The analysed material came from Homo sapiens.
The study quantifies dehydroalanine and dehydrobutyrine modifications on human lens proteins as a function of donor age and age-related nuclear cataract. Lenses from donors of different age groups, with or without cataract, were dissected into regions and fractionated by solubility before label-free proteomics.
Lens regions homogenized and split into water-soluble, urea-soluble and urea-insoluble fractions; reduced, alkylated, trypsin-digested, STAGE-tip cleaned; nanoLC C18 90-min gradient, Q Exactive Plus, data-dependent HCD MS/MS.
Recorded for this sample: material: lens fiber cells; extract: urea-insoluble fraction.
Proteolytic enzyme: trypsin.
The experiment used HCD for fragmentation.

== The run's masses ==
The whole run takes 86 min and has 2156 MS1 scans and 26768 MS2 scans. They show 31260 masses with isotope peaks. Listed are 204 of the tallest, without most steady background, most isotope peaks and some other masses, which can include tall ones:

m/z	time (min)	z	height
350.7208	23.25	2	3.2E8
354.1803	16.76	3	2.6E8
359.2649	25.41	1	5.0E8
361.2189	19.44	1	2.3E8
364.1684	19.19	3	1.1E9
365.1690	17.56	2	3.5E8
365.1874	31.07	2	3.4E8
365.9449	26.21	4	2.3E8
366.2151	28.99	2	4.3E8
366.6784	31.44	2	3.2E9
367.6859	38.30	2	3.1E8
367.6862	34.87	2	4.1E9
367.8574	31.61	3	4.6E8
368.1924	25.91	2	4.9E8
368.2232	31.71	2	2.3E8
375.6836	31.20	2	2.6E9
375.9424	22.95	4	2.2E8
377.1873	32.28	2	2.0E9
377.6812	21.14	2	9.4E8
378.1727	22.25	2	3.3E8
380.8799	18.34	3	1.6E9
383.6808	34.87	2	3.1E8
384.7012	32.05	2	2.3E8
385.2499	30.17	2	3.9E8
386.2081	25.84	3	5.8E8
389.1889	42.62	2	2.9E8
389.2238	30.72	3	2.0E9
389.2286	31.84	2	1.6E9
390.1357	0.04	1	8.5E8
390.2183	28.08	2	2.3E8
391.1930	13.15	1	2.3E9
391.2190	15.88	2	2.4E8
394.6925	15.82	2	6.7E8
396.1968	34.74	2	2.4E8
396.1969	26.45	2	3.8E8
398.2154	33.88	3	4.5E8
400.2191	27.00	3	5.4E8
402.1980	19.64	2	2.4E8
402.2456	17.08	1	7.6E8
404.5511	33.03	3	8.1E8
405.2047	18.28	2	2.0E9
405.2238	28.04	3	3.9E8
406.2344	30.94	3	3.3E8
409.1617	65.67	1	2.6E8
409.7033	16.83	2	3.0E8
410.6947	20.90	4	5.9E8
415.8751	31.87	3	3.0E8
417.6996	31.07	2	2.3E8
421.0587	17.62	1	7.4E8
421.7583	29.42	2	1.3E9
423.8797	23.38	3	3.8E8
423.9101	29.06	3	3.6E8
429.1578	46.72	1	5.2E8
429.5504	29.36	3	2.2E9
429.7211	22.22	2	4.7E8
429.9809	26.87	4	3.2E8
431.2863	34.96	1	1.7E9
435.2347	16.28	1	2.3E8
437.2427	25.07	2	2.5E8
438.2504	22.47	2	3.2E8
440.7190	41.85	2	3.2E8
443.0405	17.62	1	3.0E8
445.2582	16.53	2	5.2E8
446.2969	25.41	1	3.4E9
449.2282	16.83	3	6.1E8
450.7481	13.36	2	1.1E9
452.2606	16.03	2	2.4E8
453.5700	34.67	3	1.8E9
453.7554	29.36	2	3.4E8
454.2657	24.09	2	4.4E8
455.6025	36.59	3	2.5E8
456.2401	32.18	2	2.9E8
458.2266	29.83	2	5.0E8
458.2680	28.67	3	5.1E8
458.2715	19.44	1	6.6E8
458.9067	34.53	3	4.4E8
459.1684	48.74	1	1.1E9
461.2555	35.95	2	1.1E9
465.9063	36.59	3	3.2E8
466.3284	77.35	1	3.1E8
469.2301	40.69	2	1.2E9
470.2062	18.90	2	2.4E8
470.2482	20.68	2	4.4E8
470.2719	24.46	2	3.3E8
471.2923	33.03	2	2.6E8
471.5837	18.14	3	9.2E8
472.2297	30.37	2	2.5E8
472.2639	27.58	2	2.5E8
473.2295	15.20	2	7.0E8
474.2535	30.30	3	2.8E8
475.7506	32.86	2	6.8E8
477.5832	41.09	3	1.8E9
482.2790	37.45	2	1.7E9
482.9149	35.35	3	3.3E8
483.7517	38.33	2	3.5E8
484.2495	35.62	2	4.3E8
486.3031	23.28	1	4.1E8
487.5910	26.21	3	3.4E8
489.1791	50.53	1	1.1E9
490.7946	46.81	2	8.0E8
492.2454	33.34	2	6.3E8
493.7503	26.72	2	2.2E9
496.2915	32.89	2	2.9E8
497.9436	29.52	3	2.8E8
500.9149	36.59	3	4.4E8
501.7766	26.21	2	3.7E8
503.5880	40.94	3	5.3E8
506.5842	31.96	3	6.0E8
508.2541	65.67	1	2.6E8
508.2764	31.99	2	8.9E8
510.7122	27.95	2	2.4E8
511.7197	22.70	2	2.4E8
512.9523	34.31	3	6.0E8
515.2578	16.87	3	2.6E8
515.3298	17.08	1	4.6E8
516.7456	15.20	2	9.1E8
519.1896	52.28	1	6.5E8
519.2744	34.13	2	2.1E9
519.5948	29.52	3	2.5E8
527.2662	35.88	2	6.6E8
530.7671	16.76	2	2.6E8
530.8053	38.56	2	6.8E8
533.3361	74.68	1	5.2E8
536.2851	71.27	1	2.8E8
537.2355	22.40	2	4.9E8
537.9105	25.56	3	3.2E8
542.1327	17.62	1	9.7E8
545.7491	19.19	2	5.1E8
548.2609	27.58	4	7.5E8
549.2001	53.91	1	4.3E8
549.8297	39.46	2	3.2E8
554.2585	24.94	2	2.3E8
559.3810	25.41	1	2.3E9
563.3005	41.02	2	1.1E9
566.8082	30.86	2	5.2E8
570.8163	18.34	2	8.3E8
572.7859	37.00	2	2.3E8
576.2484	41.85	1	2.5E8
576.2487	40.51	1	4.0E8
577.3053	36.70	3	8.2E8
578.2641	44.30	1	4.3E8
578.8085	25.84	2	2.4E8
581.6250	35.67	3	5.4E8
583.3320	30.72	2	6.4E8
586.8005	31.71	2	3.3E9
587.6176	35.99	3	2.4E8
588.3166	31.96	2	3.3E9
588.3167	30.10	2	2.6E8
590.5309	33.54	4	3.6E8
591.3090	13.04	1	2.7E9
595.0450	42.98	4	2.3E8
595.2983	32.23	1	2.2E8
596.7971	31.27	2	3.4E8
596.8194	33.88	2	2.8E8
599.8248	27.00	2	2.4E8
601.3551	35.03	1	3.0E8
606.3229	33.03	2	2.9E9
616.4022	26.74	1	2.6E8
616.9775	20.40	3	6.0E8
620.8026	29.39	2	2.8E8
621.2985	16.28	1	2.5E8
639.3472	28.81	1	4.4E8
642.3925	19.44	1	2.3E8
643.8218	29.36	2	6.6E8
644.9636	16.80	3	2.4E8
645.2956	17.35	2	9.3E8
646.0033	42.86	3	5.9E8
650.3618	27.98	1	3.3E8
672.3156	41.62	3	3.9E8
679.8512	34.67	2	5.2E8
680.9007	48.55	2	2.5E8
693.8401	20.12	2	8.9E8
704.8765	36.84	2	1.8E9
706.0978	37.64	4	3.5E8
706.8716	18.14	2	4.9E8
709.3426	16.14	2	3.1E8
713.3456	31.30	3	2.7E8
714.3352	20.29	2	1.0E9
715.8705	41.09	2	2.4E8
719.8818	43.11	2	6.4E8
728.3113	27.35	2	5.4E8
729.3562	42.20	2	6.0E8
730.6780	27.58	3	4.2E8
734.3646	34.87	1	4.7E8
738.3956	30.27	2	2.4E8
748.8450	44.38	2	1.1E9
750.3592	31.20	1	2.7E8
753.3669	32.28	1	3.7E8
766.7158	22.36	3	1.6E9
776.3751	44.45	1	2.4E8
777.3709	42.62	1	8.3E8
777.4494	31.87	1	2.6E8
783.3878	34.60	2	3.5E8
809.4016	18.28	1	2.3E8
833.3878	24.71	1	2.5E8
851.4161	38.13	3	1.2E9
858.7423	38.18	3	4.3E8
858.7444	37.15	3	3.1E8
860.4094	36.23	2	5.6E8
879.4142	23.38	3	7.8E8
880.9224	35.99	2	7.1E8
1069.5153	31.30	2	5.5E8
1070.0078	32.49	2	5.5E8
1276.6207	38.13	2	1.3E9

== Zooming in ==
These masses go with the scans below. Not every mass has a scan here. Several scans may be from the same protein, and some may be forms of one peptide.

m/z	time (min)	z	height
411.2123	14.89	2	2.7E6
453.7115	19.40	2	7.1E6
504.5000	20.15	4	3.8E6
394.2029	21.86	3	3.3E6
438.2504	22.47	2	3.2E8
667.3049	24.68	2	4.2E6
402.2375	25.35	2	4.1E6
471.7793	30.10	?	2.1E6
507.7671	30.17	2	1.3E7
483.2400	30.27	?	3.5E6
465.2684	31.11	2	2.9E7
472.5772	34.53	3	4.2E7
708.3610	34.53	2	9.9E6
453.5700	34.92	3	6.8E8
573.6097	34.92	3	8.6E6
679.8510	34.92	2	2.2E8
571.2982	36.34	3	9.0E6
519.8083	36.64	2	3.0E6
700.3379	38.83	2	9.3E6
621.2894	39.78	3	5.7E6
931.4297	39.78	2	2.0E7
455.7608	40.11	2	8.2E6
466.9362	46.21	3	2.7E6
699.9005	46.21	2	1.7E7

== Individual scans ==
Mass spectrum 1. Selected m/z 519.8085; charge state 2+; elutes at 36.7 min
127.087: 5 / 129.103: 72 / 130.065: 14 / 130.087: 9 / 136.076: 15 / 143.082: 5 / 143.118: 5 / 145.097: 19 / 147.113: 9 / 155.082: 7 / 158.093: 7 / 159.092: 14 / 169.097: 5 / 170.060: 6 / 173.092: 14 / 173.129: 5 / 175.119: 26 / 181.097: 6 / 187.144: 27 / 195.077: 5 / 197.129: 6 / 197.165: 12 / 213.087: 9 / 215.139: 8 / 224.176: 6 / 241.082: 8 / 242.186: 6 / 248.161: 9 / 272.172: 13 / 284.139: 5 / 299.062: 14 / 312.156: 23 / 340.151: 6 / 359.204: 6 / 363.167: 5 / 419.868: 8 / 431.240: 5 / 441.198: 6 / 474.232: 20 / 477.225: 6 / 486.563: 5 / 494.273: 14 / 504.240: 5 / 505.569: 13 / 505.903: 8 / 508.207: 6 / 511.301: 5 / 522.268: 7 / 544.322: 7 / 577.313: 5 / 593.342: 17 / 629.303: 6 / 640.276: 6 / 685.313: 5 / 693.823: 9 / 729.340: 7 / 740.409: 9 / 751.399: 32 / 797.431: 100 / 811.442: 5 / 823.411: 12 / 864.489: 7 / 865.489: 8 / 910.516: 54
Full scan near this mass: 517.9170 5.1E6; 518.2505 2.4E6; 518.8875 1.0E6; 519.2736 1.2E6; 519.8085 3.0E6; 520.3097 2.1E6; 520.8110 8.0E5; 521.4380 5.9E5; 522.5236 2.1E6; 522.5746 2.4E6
Peak identities: y(1) +R = 175.119, y(4) +FTA = 494.273, y(5) +V = 593.342, y(6) +F = 740.409, y(7) +G = 797.431, y(8) +L = 910.516, b(2) +KL = 242.186, y(1)-NH3 = 158.093, b(2)-H2O = 224.176
Peptide matches: {"KLGFVFTAR": 0.99}

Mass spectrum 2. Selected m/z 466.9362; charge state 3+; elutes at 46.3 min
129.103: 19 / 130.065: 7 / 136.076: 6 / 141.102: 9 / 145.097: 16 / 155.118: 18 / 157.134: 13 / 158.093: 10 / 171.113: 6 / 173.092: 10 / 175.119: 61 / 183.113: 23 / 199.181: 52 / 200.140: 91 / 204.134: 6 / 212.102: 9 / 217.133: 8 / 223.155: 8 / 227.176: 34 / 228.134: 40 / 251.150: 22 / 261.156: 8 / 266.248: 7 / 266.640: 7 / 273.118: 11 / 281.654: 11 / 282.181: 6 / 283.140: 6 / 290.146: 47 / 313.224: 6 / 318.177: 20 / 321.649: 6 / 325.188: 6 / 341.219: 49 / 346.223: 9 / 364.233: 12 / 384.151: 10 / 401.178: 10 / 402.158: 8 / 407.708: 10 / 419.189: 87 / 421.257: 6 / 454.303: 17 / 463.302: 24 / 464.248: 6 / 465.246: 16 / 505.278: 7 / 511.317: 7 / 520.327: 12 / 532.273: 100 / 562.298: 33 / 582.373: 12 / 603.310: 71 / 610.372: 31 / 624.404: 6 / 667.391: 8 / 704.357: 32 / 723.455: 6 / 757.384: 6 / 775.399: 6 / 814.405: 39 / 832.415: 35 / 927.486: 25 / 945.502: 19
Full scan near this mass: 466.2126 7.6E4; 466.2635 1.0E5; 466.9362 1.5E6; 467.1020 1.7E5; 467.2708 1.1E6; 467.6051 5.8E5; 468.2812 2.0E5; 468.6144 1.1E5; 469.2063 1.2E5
Peak identities: y(1) +R = 175.119, y(2) +D = 290.146, y(3) +E = 419.189, y(4) +I = 532.273, y(4)++ = 266.640, y(5) +A = 603.310, y(6) +T = 704.357, y(7) +A = 775.399, y(8) +G = 832.415, y(9) +L = 945.502, b(2) +NL = 228.134, b(3) +L = 341.219, b(4) +L = 454.303, b(6) +LG = 624.404, y(1)-NH3 = 158.093, y(2)-NH3 = 273.118, y(3)-H2O = 401.178, y(3)-NH3 = 402.158, y(7)-H2O = 757.384, y(8)-H2O = 814.405, y(8)-H2O++ = 407.708, y(9)-H2O = 927.486, y(9)-H2O++ = 464.248, a(2) = 200.140, a(3) = 313.224, int AT-CO = 145.097, int LG = 171.113, int AT = 173.092, int LL-CO = 199.181, int LL = 227.176
Peptide matches: {"NLLLLGATAIEDR": 0.99}

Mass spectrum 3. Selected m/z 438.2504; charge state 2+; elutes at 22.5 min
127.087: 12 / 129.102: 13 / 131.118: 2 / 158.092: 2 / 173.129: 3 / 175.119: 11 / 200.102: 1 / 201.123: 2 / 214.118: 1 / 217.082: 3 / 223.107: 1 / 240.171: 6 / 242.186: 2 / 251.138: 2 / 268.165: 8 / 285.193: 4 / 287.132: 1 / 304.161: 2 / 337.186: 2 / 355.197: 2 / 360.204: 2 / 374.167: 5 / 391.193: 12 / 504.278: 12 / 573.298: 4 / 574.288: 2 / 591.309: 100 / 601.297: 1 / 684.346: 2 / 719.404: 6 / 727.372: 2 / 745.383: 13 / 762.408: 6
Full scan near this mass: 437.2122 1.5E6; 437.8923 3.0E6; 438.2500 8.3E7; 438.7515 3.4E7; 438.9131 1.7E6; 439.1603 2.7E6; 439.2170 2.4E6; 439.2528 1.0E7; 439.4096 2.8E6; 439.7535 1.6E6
Peak identities: y(1) +R = 175.119, y(5) = 591.309, y(6) +K = 719.404, y(6)++ = 360.204, b(3) +GVK = 285.193, b(5)++ +TD = 251.138, y(1)-NH3 = 158.092, y(5)-H2O = 573.298, y(5)-NH3 = 574.288, b(3)-NH3 = 268.165, a(2) = 129.102, int LS-CO = 173.129, int LS = 201.123, int TD = 217.082
Peptide matches: {"GVKTDLSR": 0.90}

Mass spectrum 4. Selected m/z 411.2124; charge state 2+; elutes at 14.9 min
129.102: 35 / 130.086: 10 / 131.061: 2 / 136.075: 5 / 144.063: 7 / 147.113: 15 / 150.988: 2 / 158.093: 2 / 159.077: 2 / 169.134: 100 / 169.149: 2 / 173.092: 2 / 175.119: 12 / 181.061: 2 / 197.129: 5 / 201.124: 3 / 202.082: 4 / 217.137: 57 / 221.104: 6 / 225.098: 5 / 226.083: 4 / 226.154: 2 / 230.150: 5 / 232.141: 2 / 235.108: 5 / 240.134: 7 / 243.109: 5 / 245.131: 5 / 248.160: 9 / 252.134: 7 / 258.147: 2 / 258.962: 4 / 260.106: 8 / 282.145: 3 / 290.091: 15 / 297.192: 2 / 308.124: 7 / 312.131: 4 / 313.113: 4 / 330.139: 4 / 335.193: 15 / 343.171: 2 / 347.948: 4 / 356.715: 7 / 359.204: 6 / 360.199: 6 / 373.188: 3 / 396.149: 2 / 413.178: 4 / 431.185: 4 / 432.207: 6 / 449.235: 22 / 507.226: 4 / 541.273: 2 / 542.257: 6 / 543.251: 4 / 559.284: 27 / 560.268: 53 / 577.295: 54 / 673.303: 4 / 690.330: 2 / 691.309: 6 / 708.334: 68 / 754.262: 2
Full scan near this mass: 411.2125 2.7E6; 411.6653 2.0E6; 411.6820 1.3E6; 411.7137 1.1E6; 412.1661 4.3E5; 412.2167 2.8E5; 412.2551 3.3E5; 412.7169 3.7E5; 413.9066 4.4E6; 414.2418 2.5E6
Peak identities: y(1) +K = 147.113, y(2) +T = 248.160, y(3) +S = 335.193, y(4) +N = 449.235, y(5) +Q = 577.295, y(6) +M = 708.334, b(2) +LM = 245.131, b(3) +Q = 373.188, y(1)-H2O = 129.102, y(1)-NH3 = 130.086, y(2)-H2O = 230.150, y(4)-NH3 = 432.207, y(5)-H2O = 559.284, y(5)-NH3 = 560.268, y(6)-H2O = 690.330, y(6)-NH3 = 691.309, a(2) = 217.137, int NS = 202.082, int QN = 243.109, int MQ = 260.106, int QNS-H2O = 312.131, int QNS = 330.139, int QNST = 431.185
Peptide matches: {"LMQNSTK": 0.99}

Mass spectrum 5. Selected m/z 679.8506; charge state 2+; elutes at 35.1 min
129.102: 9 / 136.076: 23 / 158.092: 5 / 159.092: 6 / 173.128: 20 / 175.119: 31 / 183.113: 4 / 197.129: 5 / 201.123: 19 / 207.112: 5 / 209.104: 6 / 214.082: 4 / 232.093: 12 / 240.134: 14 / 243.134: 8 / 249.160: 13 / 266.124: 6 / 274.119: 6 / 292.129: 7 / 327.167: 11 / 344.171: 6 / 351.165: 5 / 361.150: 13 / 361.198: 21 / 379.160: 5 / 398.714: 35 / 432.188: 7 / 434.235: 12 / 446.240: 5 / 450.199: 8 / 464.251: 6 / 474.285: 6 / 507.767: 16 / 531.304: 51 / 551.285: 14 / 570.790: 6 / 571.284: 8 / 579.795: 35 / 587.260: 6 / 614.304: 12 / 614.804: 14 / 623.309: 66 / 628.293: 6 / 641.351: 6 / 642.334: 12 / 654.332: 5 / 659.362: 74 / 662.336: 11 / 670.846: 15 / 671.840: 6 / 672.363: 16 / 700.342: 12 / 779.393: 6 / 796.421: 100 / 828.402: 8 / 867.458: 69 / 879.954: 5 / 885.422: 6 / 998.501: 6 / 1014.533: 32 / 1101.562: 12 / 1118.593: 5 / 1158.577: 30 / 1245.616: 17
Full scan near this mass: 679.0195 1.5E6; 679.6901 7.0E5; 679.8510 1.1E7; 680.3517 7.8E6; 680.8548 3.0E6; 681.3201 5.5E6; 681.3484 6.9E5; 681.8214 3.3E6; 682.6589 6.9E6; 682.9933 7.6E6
Peak identities: y(1) +R = 175.119, y(2) +W = 361.198, y(3) +L = 474.285, y(4) +G = 531.304, y(5) +Q = 659.362, y(6) +H = 796.421, y(6)++ = 398.714, y(7) +A = 867.458, y(7)++ = 434.235, y(8) +F = 1014.533, y(8)++ = 507.767, y(9) +S = 1101.562, y(9)++ = 551.285, y(10) +G = 1158.577, y(10)++ = 579.795, y(11) +S = 1245.616, y(11)++ = 623.309, b(2) +LS = 201.123, b(7) = 700.342, b(8) +Q = 828.402, b(9) +G = 885.422, b(10) +L = 998.501, y(1)-NH3 = 158.092, y(2)-NH3 = 344.171, y(5)-NH3 = 642.334, y(6)-NH3 = 779.393, y(10)-H2O++ = 570.790, y(10)-NH3++ = 571.284, y(11)-H2O++ = 614.304, b(2)-H2O = 183.113, b(3)-H2O = 240.134, b(4)-H2O = 327.167, a(2) = 173.128, parent-H2O++ = 670.846, int AH = 209.104, int SGS-H2O = 214.082, int SGS = 232.093, int HQ = 266.124, int GSF-H2O = 274.119, int GSF = 292.129, int SGSF = 379.160, imm(W) = 159.092, y(11)-H2O++ M+1 = 614.804
Peptide matches: {"LSGSFAHQGLWR": 0.99}

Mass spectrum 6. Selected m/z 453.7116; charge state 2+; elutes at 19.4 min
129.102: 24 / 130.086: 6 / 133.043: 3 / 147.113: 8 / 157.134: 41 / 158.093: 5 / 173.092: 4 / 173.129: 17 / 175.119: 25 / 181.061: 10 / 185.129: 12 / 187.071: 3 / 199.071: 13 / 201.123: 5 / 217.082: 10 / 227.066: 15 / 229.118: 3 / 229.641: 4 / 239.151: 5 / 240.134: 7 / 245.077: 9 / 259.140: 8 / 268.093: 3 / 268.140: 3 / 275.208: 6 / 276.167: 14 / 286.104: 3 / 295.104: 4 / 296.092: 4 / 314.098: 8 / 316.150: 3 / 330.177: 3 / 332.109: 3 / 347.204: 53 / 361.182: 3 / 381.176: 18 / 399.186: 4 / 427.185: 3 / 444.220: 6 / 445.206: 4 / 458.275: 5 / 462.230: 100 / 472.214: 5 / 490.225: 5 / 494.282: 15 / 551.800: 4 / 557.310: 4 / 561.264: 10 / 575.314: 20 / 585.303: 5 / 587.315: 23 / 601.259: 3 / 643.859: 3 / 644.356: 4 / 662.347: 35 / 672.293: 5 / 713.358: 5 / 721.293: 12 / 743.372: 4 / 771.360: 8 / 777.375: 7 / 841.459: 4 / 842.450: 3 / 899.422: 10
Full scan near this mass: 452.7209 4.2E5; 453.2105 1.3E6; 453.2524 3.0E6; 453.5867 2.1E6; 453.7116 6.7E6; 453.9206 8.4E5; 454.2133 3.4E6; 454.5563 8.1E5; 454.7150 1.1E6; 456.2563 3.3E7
Peak identities: y(1) +R = 175.119, y(2) +T = 276.167, y(3) +A = 347.204, y(4) +D = 462.230, y(5) +L = 575.314, y(6) +S = 662.347, y(7) +D = 777.375, b(2) +ED = 245.077, b(3) +S = 332.109, y(1)-NH3 = 158.093, y(2)-NH3 = 259.140, y(3)-NH3 = 330.177, y(4)-H2O = 444.220, b(2)-H2O = 227.066, b(3)-H2O = 314.098, b(4)-H2O = 427.185, a(2) = 217.082, int AT = 173.092, int SL-CO = 173.129, int DA = 187.071, int SL = 201.123, int LD = 229.118, int DSL = 316.150
Peptide matches: {"EDSLDATR": 0.99}
Looks chimeric with: ALC(cam)AEADR (2+, m/z 453.21): b(2) = 185.129, y(3) = 361.182, y(4) = 490.225, y(5) = 561.264, y(6) = 721.293

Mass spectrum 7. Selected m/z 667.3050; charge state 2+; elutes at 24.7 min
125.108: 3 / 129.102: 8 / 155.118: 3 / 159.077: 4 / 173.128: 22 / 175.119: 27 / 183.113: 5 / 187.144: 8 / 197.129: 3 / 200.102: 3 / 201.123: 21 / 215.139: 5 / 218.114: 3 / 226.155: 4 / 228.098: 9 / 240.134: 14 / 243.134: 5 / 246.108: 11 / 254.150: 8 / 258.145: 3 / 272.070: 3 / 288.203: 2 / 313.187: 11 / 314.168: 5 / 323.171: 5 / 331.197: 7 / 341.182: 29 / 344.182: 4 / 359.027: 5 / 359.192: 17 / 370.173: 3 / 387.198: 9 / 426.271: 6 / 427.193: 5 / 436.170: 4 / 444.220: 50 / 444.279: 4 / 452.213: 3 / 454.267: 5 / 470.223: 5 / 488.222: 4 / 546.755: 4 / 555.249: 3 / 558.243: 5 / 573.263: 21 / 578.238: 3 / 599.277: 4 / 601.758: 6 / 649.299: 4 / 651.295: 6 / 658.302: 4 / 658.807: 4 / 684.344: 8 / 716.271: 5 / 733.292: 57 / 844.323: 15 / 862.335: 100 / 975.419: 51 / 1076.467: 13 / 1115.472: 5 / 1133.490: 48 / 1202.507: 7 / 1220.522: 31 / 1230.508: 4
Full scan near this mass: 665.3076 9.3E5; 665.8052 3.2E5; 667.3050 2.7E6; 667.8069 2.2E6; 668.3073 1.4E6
Peak identities: y(1) +R = 175.119, y(3) +PN(deam) = 387.198, y(4) +G = 444.220, y(5) +E = 573.263, y(6) +C(cam) = 733.292, y(7) +E = 862.335, y(8) +I = 975.419, y(9) +T = 1076.467, y(10) +G = 1133.490, y(11) +S = 1220.522, b(2) +LS = 201.123, b(3) +G = 258.145, b(4) +T = 359.192, y(3)-NH3 = 370.173, y(4)-NH3 = 427.193, y(5)-H2O = 555.249, y(6)-NH3 = 716.271, y(7)-H2O = 844.323, y(10)-H2O = 1115.472, y(10)-H2O++ = 558.243, y(11)-H2O = 1202.507, y(11)-H2O++ = 601.758, b(2)-H2O = 183.113, b(3)-H2O = 240.134, b(4)-H2O = 341.182, b(5)-H2O = 454.267, a(2) = 173.128, a(4) = 331.197, parent-H2O++ = 658.302, int GT = 159.077, int TI-CO = 187.144, int TI-H2O = 197.129, int TI = 215.139, int SGT-H2O = 228.098, int IE = 243.134, int SGT = 246.108, int TIE = 344.182, parent-H2O++ M+1 = 658.807
Peptide matches: {"LSGTIEC(cam)EGPN(deam)R": 0.98}

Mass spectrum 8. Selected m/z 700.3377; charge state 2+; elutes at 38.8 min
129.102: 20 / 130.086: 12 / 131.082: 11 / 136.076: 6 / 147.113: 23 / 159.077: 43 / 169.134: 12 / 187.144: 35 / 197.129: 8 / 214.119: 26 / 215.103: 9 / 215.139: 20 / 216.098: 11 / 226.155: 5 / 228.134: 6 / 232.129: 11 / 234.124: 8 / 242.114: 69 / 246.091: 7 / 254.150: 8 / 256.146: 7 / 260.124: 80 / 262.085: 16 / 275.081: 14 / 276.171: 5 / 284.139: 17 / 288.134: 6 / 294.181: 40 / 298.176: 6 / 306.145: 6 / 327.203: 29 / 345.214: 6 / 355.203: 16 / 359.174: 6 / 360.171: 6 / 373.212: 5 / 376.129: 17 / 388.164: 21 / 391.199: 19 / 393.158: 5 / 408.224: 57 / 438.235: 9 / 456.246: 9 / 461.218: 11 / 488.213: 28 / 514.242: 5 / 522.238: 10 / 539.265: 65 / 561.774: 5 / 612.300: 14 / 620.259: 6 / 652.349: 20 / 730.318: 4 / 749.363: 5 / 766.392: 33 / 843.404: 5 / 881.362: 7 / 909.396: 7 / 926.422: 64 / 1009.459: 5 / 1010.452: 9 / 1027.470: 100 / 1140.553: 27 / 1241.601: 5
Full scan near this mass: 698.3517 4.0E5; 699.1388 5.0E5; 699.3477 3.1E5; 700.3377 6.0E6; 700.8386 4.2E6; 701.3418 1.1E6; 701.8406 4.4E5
Peak identities: y(1) +K = 147.113, y(2) +F = 294.181, y(3) +N = 408.224, y(4) +M = 539.265, y(5) +I = 652.349, y(6) +N = 766.392, y(7) +C(cam) = 926.422, y(8) +T = 1027.470, y(8)++ = 514.242, y(9) +L = 1140.553, y(10) +T = 1241.601, b(2) +TG = 159.077, b(3) +T = 260.124, b(4) +L = 373.212, y(1)-H2O = 129.102, y(1)-NH3 = 130.086, y(2)-H2O = 276.171, y(3)-NH3 = 391.199, y(4)-NH3 = 522.238, y(6)-NH3 = 749.363, y(7)-NH3 = 909.396, y(8)-H2O = 1009.459, y(8)-NH3 = 1010.452, y(9)-H2O++ = 561.774, y(10)-H2O++ = 612.300, b(3)-H2O = 242.114, b(5)-H2O = 456.246, b(7)-H2O = 730.318, b(8)-H2O = 843.404, a(2) = 131.082, a(3) = 232.129, a(4) = 345.214, int TL-CO = 187.144, int TL-H2O = 197.129, int TL = 215.139, int NI = 228.134, int MN = 246.091, int TC(cam) = 262.085, int C(cam)N = 275.081, int NIM = 359.174, int TC(cam)N = 376.129, int C(cam)NI = 388.164, int MNF = 393.158
Peptide matches: {"TGTLTC(cam)NIMNFK": 0.99}

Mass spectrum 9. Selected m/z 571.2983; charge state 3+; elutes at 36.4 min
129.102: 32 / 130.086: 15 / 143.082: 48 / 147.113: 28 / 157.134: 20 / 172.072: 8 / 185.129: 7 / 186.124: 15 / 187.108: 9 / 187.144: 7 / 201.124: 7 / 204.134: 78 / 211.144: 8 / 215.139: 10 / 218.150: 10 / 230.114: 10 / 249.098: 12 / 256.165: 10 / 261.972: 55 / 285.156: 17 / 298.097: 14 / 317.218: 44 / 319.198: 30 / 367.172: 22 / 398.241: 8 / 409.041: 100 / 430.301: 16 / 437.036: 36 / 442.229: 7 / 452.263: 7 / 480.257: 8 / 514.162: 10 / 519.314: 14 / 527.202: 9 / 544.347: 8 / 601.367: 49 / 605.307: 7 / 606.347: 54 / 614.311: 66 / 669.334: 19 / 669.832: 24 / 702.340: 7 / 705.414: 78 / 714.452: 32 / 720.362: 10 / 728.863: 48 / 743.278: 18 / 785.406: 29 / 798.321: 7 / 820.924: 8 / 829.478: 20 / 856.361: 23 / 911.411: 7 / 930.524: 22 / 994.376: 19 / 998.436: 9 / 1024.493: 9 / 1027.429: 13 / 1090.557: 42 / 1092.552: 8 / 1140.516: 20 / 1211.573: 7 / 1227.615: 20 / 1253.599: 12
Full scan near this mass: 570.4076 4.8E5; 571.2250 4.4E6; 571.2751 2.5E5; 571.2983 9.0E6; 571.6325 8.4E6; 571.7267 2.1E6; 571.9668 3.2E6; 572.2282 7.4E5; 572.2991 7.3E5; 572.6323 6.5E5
Peak identities: y(1) +K = 147.113, y(2) +G = 204.134, y(3) +L = 317.218, y(4) +L = 430.301, y(5) +N = 544.347, y(6) +G = 601.367, y(7) +L = 714.452, y(8) +D = 829.478, y(9) +T = 930.524, y(10) +C(cam) = 1090.557, y(11) +H = 1227.615, y(11)++ = 614.311, y(13)++ +TQ = 728.863, y(14)++ +I = 785.406, y(15)++ +A = 820.924, b(2) +AA = 143.082, b(3) +I = 256.165, b(9) = 998.436, y(1)-H2O = 129.102, y(1)-NH3 = 130.086, y(2)-H2O = 186.124, y(2)-NH3 = 187.108, y(12)-H2O++ = 669.334, y(12)-NH3++ = 669.832, b(6)-NH3 = 605.307, int AI-CO = 157.134, int GN = 172.072, int AI = 185.129, int IT-CO = 187.144, int IT = 215.139, int TQ = 230.114, int LGN = 285.156, int HC(cam) = 298.097, int TQH = 367.172, int LGNL = 398.241, int ITQH = 480.257, int TQHC(cam) = 527.202
Peptide matches: {"AAITQHC(cam)TDLGNLLGK": 0.99}

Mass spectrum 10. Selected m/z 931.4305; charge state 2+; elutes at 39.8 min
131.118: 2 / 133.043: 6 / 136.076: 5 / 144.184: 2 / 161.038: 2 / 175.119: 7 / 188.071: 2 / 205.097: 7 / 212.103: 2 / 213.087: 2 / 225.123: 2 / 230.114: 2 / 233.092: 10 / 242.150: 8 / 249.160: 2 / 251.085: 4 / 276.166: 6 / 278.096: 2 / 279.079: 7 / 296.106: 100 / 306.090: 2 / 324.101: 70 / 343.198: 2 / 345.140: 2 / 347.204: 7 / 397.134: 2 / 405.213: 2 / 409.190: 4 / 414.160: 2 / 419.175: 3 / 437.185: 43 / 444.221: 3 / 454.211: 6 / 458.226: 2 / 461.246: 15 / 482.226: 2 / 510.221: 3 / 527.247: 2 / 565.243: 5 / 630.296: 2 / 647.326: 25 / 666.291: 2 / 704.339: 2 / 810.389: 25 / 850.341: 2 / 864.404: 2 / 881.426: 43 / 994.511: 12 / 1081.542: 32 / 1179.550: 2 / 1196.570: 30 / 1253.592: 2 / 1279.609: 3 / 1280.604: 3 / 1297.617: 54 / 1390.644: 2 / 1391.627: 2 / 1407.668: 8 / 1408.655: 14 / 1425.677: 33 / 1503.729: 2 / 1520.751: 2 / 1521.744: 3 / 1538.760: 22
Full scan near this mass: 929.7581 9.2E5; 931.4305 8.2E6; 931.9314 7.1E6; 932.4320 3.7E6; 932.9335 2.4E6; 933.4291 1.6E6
Peak identities: y(1) +R = 175.119, y(2) +T = 276.166, y(3) +A = 347.204, y(4) +N = 461.246, y(5) +W = 647.326, y(6) +Y = 810.389, y(7) +A = 881.426, y(8) +I = 994.511, y(9) +S = 1081.542, y(10) +D = 1196.570, y(11) +T = 1297.617, y(12) +Q = 1425.677, y(13) +L = 1538.760, b(2) +C(cam)Y = 324.101, b(3) +L = 437.185, b(4) +Q = 565.243, b(5) +T = 666.291, y(4)-NH3 = 444.221, y(5)-NH3 = 630.296, y(7)-NH3 = 864.404, y(10)-NH3 = 1179.550, y(11)-H2O = 1279.609, y(12)-H2O = 1407.668, y(12)-NH3 = 1408.655, y(12)-H2O++ = 704.339, y(13)-H2O = 1520.751, y(13)-NH3 = 1521.744, b(2)-H2O = 306.090, b(3)-H2O = 419.175, b(7)-H2O = 850.341, a(1) = 133.043, a(2) = 296.106, a(3) = 409.190, int QT-H2O = 212.103, int QT = 230.114, int LQ = 242.150, int LQT = 343.198, int QTD = 345.140, int YLQ = 405.213, int LQTD = 458.226, imm(Y) = 136.076, y(11)-H2O M+1 = 1280.604
Peptide matches: {"C(cam)YLQTDSIAYWNATR": 0.99}

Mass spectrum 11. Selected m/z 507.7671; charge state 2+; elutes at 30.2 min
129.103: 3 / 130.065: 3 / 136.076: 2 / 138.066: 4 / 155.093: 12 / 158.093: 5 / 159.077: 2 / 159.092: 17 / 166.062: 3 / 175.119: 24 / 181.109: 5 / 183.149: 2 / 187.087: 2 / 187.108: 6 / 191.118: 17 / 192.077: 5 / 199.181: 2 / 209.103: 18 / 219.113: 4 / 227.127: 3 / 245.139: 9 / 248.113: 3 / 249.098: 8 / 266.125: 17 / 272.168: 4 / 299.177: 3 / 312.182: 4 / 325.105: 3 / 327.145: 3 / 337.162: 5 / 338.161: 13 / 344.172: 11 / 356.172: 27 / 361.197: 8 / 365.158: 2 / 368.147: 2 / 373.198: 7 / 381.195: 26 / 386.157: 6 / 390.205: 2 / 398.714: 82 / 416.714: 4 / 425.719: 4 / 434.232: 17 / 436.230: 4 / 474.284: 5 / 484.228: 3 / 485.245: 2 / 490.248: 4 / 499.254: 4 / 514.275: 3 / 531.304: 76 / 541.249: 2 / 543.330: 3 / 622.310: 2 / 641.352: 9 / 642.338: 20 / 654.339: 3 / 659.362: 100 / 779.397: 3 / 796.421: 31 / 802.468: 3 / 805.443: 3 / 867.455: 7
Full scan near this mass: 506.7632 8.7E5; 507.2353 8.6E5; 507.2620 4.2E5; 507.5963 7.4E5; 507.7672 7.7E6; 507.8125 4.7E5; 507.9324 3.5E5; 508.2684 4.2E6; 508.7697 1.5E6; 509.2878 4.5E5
Relative to scan 5, this peptide measures about 344.17 Da lighter. Recurring here: that scan's y(2), y(3), y(4), y(5), y(6), y(6)++, y(7) and y(7)++. Moved by the same mass: scan 5's b(7) to 356.172 (b(3) here), b(8) to 484.228 (b(4) here), b(9) to 541.249 (b(5) here), b(10) to 654.339 (b(6) here).
Peak identities: y(1) +R = 175.119, y(2) +W = 361.197, y(3) +L = 474.284, y(4) +G = 531.304, y(5) +Q = 659.362, y(6) +H = 796.421, y(6)++ = 398.714, y(7) +A = 867.455, y(7)++ = 434.232, b(2) +FA = 219.113, b(3) +H = 356.172, b(4) +Q = 484.228, b(5) +G = 541.249, b(6) +L = 654.339, y(1)-NH3 = 158.093, y(2)-NH3 = 344.172, y(4)-NH3 = 514.275, y(5)-NH3 = 642.338, y(6)-NH3 = 779.397, y(6)-NH3++ = 390.205, y(7)-NH3++ = 425.719, b(3)-H2O = 338.161, a(2) = 191.118, parent-NH3++ = 499.254, int AH-CO = 181.109, int AH = 209.103, int HQ = 266.125, int AHQ = 337.162, int HQGL = 436.230, imm(W) = 159.092
Peptide matches: {"FAHQGLWR": 0.99}

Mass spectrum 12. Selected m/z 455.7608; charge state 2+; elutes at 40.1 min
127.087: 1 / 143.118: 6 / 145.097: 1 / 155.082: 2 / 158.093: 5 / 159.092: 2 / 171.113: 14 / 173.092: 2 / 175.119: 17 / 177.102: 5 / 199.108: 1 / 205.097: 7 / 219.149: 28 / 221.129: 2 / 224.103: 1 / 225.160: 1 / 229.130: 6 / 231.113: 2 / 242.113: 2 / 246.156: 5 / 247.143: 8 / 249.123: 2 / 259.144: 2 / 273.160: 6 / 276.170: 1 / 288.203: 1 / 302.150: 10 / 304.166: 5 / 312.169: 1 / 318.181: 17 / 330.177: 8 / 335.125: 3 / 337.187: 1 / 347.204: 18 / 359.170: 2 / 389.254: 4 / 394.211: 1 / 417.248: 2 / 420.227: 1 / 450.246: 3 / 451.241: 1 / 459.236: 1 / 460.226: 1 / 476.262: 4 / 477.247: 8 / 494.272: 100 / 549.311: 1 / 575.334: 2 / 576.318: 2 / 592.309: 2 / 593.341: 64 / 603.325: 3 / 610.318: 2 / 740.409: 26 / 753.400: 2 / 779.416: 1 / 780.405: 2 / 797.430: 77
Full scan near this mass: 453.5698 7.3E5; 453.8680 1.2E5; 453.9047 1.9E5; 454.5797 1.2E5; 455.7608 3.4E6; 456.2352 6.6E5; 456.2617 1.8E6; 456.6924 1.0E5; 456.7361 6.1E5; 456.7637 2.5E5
Against scan 1, the neutral mass is about 128.10 Da lighter. Shared peaks include that scan's y(1), y(4), y(5), y(6) and y(7).
Peak identities: y(1) +R = 175.119, y(2) +A = 246.156, y(3) +T = 347.204, y(4) +F = 494.272, y(5) +V = 593.341, y(6) +F = 740.409, y(7) +G = 797.430, b(2) +LG = 171.113, b(3) +F = 318.181, b(4) +V = 417.248, y(1)-NH3 = 158.093, y(2)-NH3 = 229.130, y(3)-NH3 = 330.177, y(4)-H2O = 476.262, y(4)-NH3 = 477.247, y(5)-H2O = 575.334, y(5)-NH3 = 576.318, y(7)-H2O = 779.416, y(7)-NH3 = 780.405, a(2) = 143.118, a(4) = 389.254, int TA-CO = 145.097, int TA-H2O = 155.082, int TA = 173.092, int GF-CO = 177.102, int GF = 205.097, int FV-CO = 219.149, int FT-CO = 221.129, int FT-H2O = 231.113, int FV = 247.143, int FT = 249.123, int GFV = 304.166, int FVF = 394.211
Peptide matches: {"LGFVFTAR": 0.99}

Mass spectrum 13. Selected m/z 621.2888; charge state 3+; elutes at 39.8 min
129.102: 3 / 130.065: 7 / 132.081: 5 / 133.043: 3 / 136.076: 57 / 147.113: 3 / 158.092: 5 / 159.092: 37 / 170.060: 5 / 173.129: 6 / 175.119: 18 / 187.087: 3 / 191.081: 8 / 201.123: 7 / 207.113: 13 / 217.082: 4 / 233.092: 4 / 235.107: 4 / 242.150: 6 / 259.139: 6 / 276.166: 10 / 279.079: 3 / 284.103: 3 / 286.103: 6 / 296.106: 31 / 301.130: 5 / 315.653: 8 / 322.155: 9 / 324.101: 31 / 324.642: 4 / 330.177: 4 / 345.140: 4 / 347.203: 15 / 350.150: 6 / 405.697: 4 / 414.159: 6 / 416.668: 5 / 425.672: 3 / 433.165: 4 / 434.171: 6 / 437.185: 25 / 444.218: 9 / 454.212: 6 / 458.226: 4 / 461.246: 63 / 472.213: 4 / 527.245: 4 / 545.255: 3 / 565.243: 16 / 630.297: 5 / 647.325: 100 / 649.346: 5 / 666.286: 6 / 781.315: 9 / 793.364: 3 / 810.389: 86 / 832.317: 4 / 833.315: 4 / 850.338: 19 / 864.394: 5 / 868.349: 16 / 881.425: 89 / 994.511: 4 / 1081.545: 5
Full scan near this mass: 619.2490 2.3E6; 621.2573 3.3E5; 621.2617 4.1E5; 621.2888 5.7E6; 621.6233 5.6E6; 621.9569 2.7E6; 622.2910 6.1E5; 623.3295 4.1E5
The same neutral mass as scan 10, in a different charge state and at about the same time. The peaks in common include that scan's y(2), y(3), y(4), y(5), y(6), y(7), y(8) and y(9).
Peak identities: y(1) +R = 175.119, y(2) +T = 276.166, y(3) +A = 347.203, y(4) +N = 461.246, y(5) +W = 647.325, y(6) +Y = 810.389, y(6)++ = 405.697, y(7) +A = 881.425, y(8) +I = 994.511, y(9) +S = 1081.545, b(2) +C(cam)Y = 324.101, b(3) +L = 437.185, b(4) +Q = 565.243, b(5) +T = 666.286, b(6) +D = 781.315, b(7) +S = 868.349, y(1)-NH3 = 158.092, y(2)-NH3 = 259.139, y(3)-NH3 = 330.177, y(4)-NH3 = 444.218, y(5)-NH3 = 630.297, y(5)-NH3++ = 315.653, y(6)-NH3 = 793.364, y(7)-NH3 = 864.394, b(7)-H2O = 850.338, a(1) = 133.043, a(2) = 296.106, int SI-CO = 173.129, int SI = 201.123, int AY-CO = 207.113, int TD = 217.082, int AY = 235.107, int LQ = 242.150, int WN = 301.130, int YW-CO = 322.155, int QTD = 345.140, int YW = 350.150, int LQTD = 458.226, imm(Y) = 136.076, imm(W) = 159.092
Peptide matches: {"C(cam)YLQTDSIAYWNATR": 0.99}

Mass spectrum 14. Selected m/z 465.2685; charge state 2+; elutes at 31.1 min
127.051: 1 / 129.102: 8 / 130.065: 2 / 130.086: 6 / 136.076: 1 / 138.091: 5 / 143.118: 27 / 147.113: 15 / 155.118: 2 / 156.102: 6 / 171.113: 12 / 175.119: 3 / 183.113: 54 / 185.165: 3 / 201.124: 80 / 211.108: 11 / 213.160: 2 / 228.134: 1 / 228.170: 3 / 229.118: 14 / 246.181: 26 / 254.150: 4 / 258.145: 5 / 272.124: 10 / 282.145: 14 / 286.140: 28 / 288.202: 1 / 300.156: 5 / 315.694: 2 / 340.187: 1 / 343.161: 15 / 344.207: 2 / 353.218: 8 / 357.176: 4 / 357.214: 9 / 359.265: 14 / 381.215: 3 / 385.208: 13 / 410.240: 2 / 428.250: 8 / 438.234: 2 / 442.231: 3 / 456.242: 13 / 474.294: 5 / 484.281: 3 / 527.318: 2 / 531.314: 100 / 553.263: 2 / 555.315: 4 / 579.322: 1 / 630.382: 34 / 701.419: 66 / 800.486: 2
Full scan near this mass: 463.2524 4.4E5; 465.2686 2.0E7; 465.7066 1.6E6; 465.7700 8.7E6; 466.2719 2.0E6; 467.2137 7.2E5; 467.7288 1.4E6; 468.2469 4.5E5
Peak identities: y(1) +K = 147.113, y(2) +V = 246.181, y(3) +I = 359.265, y(4) +D = 474.294, y(5) +G = 531.314, y(6) +V = 630.382, y(6)++ = 315.694, y(7) +A = 701.419, y(8) +V = 800.486, b(2) +EV = 229.118, b(3) +A = 300.156, b(5) +VG = 456.242, y(1)-H2O = 129.102, y(1)-NH3 = 130.086, y(2)-H2O = 228.170, b(2)-H2O = 211.108, b(3)-H2O = 282.145, b(4)-H2O = 381.215, b(5)-H2O = 438.234, b(6)-H2O = 553.263, a(2) = 201.124, a(5) = 428.250, int VA-CO = 143.118, int VA = 171.113, int IV-CO = 185.165, int IV = 213.160, int AVG = 228.134, int VGD = 272.124, int GDI = 286.140, int AVGD = 343.161, int VGDI = 385.208
Peptide matches: {"EVAVGDIVK": 0.99}

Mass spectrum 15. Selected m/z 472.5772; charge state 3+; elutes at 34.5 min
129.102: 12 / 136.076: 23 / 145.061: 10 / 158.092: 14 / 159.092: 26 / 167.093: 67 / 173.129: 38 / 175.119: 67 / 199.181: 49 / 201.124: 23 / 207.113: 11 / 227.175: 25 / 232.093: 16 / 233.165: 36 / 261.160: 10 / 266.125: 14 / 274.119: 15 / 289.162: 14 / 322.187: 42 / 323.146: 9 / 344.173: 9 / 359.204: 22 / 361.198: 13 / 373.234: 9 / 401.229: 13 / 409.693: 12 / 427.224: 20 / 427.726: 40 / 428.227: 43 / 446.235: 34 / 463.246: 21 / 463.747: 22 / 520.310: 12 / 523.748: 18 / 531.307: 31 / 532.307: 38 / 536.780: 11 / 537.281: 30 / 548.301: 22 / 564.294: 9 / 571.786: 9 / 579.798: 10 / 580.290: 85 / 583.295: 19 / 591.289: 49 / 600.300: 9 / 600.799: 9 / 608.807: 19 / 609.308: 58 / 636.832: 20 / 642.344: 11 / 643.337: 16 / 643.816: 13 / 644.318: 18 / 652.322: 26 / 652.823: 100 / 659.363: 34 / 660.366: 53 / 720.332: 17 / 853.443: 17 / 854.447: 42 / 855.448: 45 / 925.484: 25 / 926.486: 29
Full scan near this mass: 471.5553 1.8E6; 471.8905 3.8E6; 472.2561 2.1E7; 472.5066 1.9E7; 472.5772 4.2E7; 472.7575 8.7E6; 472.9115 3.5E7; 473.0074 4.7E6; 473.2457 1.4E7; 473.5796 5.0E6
Against scan 5, this peptide measures about 57.02 Da heavier. Shared peaks include scan 5's b(2), y(1), y(2), y(4) and y(5). Shifted by that mass, divided by the ion's charge: scan 5's y(6) to 853.443, y(6)++ to 427.224, y(9)++ to 579.798.
Peak identities: y(1) +R = 175.119, y(2) +W = 361.198, y(4) +GL = 531.307, y(5) +Q = 659.363, y(6) +H(cam) = 853.443, y(6)++ = 427.224, y(9)++ +SFA = 579.798, b(2) +LS = 201.124, y(1)-NH3 = 158.092, y(2)-NH3 = 344.173, a(2) = 173.129, imm(W) = 159.092
Peptide matches: {"LSGSFAH(cam)QGLWR": 0.90}

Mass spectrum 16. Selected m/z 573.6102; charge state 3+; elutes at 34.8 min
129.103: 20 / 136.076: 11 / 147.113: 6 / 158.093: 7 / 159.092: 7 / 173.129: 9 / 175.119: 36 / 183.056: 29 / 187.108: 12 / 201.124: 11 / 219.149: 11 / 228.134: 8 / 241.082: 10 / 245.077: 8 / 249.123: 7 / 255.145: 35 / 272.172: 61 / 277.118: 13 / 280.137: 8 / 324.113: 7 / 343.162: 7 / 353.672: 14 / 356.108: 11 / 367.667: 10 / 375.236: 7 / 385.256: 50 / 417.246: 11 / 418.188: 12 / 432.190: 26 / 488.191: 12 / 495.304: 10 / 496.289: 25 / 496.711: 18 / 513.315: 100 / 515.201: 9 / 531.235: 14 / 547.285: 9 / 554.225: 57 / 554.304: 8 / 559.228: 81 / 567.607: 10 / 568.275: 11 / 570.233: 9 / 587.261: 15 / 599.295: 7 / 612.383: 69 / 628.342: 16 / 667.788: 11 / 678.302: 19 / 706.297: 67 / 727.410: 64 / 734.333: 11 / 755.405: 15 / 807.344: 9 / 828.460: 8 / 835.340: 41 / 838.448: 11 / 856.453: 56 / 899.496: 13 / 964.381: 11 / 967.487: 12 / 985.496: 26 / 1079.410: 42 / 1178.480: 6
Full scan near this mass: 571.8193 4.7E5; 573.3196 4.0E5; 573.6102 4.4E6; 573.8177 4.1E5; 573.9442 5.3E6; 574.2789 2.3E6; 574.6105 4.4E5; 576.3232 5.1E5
Peak identities: y(1) +R = 175.119, y(2) +P = 272.172, y(3) +L = 385.256, y(4) +Q = 513.315, y(5) +V = 612.383, y(6) +D = 727.410, y(7) +E = 856.453, y(8) +E = 985.496, b(5) = 587.261, b(6) +F = 734.333, b(6)++ = 367.667, b(7)++ +E = 432.190, b(8)++ +E = 496.711, b(9)++ +D = 554.225, b(11)++ +VQ = 667.788, y(1)-NH3 = 158.093, y(2)-NH3 = 255.145, y(4)-H2O = 495.304, y(4)-NH3 = 496.289, y(7)-H2O = 838.448, y(8)-H2O = 967.487, b(5)-NH3 = 570.233, parent-H2O+++ = 567.607, int VQ = 228.134, int ED = 245.077, int FE-CO = 249.123, int FE = 277.118, int DVQ = 343.162
Peptide matches: {"M(ox)RET(-h2o)AFEEDVQLPR": 0.45, "M(ox)RE(-h2o)TAFEEDVQLPR": 0.45}

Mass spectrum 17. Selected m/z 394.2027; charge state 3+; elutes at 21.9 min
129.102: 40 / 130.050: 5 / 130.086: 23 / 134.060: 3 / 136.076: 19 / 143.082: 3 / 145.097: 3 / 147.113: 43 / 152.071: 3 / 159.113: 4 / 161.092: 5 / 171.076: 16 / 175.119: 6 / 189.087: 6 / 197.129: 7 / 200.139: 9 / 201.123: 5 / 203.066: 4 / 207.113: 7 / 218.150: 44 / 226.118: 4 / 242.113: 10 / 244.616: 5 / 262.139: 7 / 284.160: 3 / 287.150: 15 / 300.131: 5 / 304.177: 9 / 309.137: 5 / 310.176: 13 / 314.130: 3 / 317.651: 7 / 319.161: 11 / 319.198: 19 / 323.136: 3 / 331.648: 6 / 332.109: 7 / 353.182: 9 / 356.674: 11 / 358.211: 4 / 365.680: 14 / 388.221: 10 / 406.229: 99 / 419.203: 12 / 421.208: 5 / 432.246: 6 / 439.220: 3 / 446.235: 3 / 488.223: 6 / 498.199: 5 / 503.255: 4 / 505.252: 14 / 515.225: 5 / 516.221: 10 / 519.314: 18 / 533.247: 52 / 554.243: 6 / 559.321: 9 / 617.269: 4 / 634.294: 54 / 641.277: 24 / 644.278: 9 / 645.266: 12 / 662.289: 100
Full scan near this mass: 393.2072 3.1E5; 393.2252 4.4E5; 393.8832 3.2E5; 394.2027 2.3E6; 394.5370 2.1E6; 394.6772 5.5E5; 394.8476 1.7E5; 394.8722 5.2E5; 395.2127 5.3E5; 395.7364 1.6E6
Peak identities: y(1) +K = 147.113, y(2) +A = 218.150, y(3) +T = 319.198, y(4) +S = 406.229, y(5) +I = 519.314, y(8)++ +DNQ(deam) = 439.220, b(2) +FR = 304.177, b(3) +D = 419.203, b(4) +N = 533.247, b(5) +Q(deam) = 662.289, b(5)++ = 331.648, y(1)-H2O = 129.102, y(1)-NH3 = 130.086, y(2)-H2O = 200.139, y(2)-NH3 = 201.123, y(4)-H2O = 388.221, b(2)-NH3 = 287.150, b(4)-NH3 = 516.221, b(5)-H2O = 644.278, b(5)-NH3 = 645.266, b(5)-NH3++ = 323.136, a(4) = 505.252, a(5) = 634.294, int ST-CO = 161.092, int ST-H2O = 171.076, int ST = 189.087, int RDNQ(deam) = 515.225
Peptide matches: {"FRDNQ(deam)ISTAK": 0.98}

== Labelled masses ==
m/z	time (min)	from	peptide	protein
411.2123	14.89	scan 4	LMQNSTK	ATP8A2
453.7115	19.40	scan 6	EDSLDATR	ATP8A2
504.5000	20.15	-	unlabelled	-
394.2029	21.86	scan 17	FRDNQ(deam)ISTAK	ATP8A2
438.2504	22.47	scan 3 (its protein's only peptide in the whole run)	GVKTDLSR	ZNF415 (rests on one peptide)
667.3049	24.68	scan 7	LSGTIEC(cam)EGPN(deam)R	ATP8A2
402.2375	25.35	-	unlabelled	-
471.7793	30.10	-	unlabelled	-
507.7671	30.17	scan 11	FAHQGLWR	LIM2
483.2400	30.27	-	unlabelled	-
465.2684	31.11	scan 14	EVAVGDIVK	ATP8A2
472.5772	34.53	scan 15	LSGSFAH(cam)QGLWR	LIM2
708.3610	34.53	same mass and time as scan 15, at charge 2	LSGSFAH(cam)QGLWR	LIM2
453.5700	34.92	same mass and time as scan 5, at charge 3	LSGSFAHQGLWR	LIM2
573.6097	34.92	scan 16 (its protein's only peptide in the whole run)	M(ox)RET(-h2o)AFEEDVQLPR (site uncertain)	GPRC5B (rests on one peptide)
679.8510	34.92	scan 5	LSGSFAHQGLWR	LIM2
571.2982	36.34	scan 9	AAITQHC(cam)TDLGNLLGK	ATP8A2
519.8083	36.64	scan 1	KLGFVFTAR	ATP8A2
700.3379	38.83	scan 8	TGTLTC(cam)NIMNFK	ATP8A2
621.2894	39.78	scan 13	C(cam)YLQTDSIAYWNATR	LIM2
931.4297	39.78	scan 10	C(cam)YLQTDSIAYWNATR	LIM2
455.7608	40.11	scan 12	LGFVFTAR	ATP8A2
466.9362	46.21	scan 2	NLLLLGATAIEDR	ATP8A2
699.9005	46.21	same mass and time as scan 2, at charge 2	NLLLLGATAIEDR	ATP8A2

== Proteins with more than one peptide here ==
- Scans 1, 2, 4, 6, 7, 8, 9, 12, 14 and 17: 10 peptides of Phospholipid-transporting ATPase IB (ATP8A2, Q9NTI2). These scans cover residues 68-77, 169-177, 234-245, 295-301, 430-441, 537-545, 670-682 and 733-756 of its 1188 residues.
- Scans 5, 10, 11, 13 and 15: 3 peptides of Lens fiber membrane intrinsic protein (LIM2, P55344). These scans cover residues 33-44 and 51-65 of its 173 residues.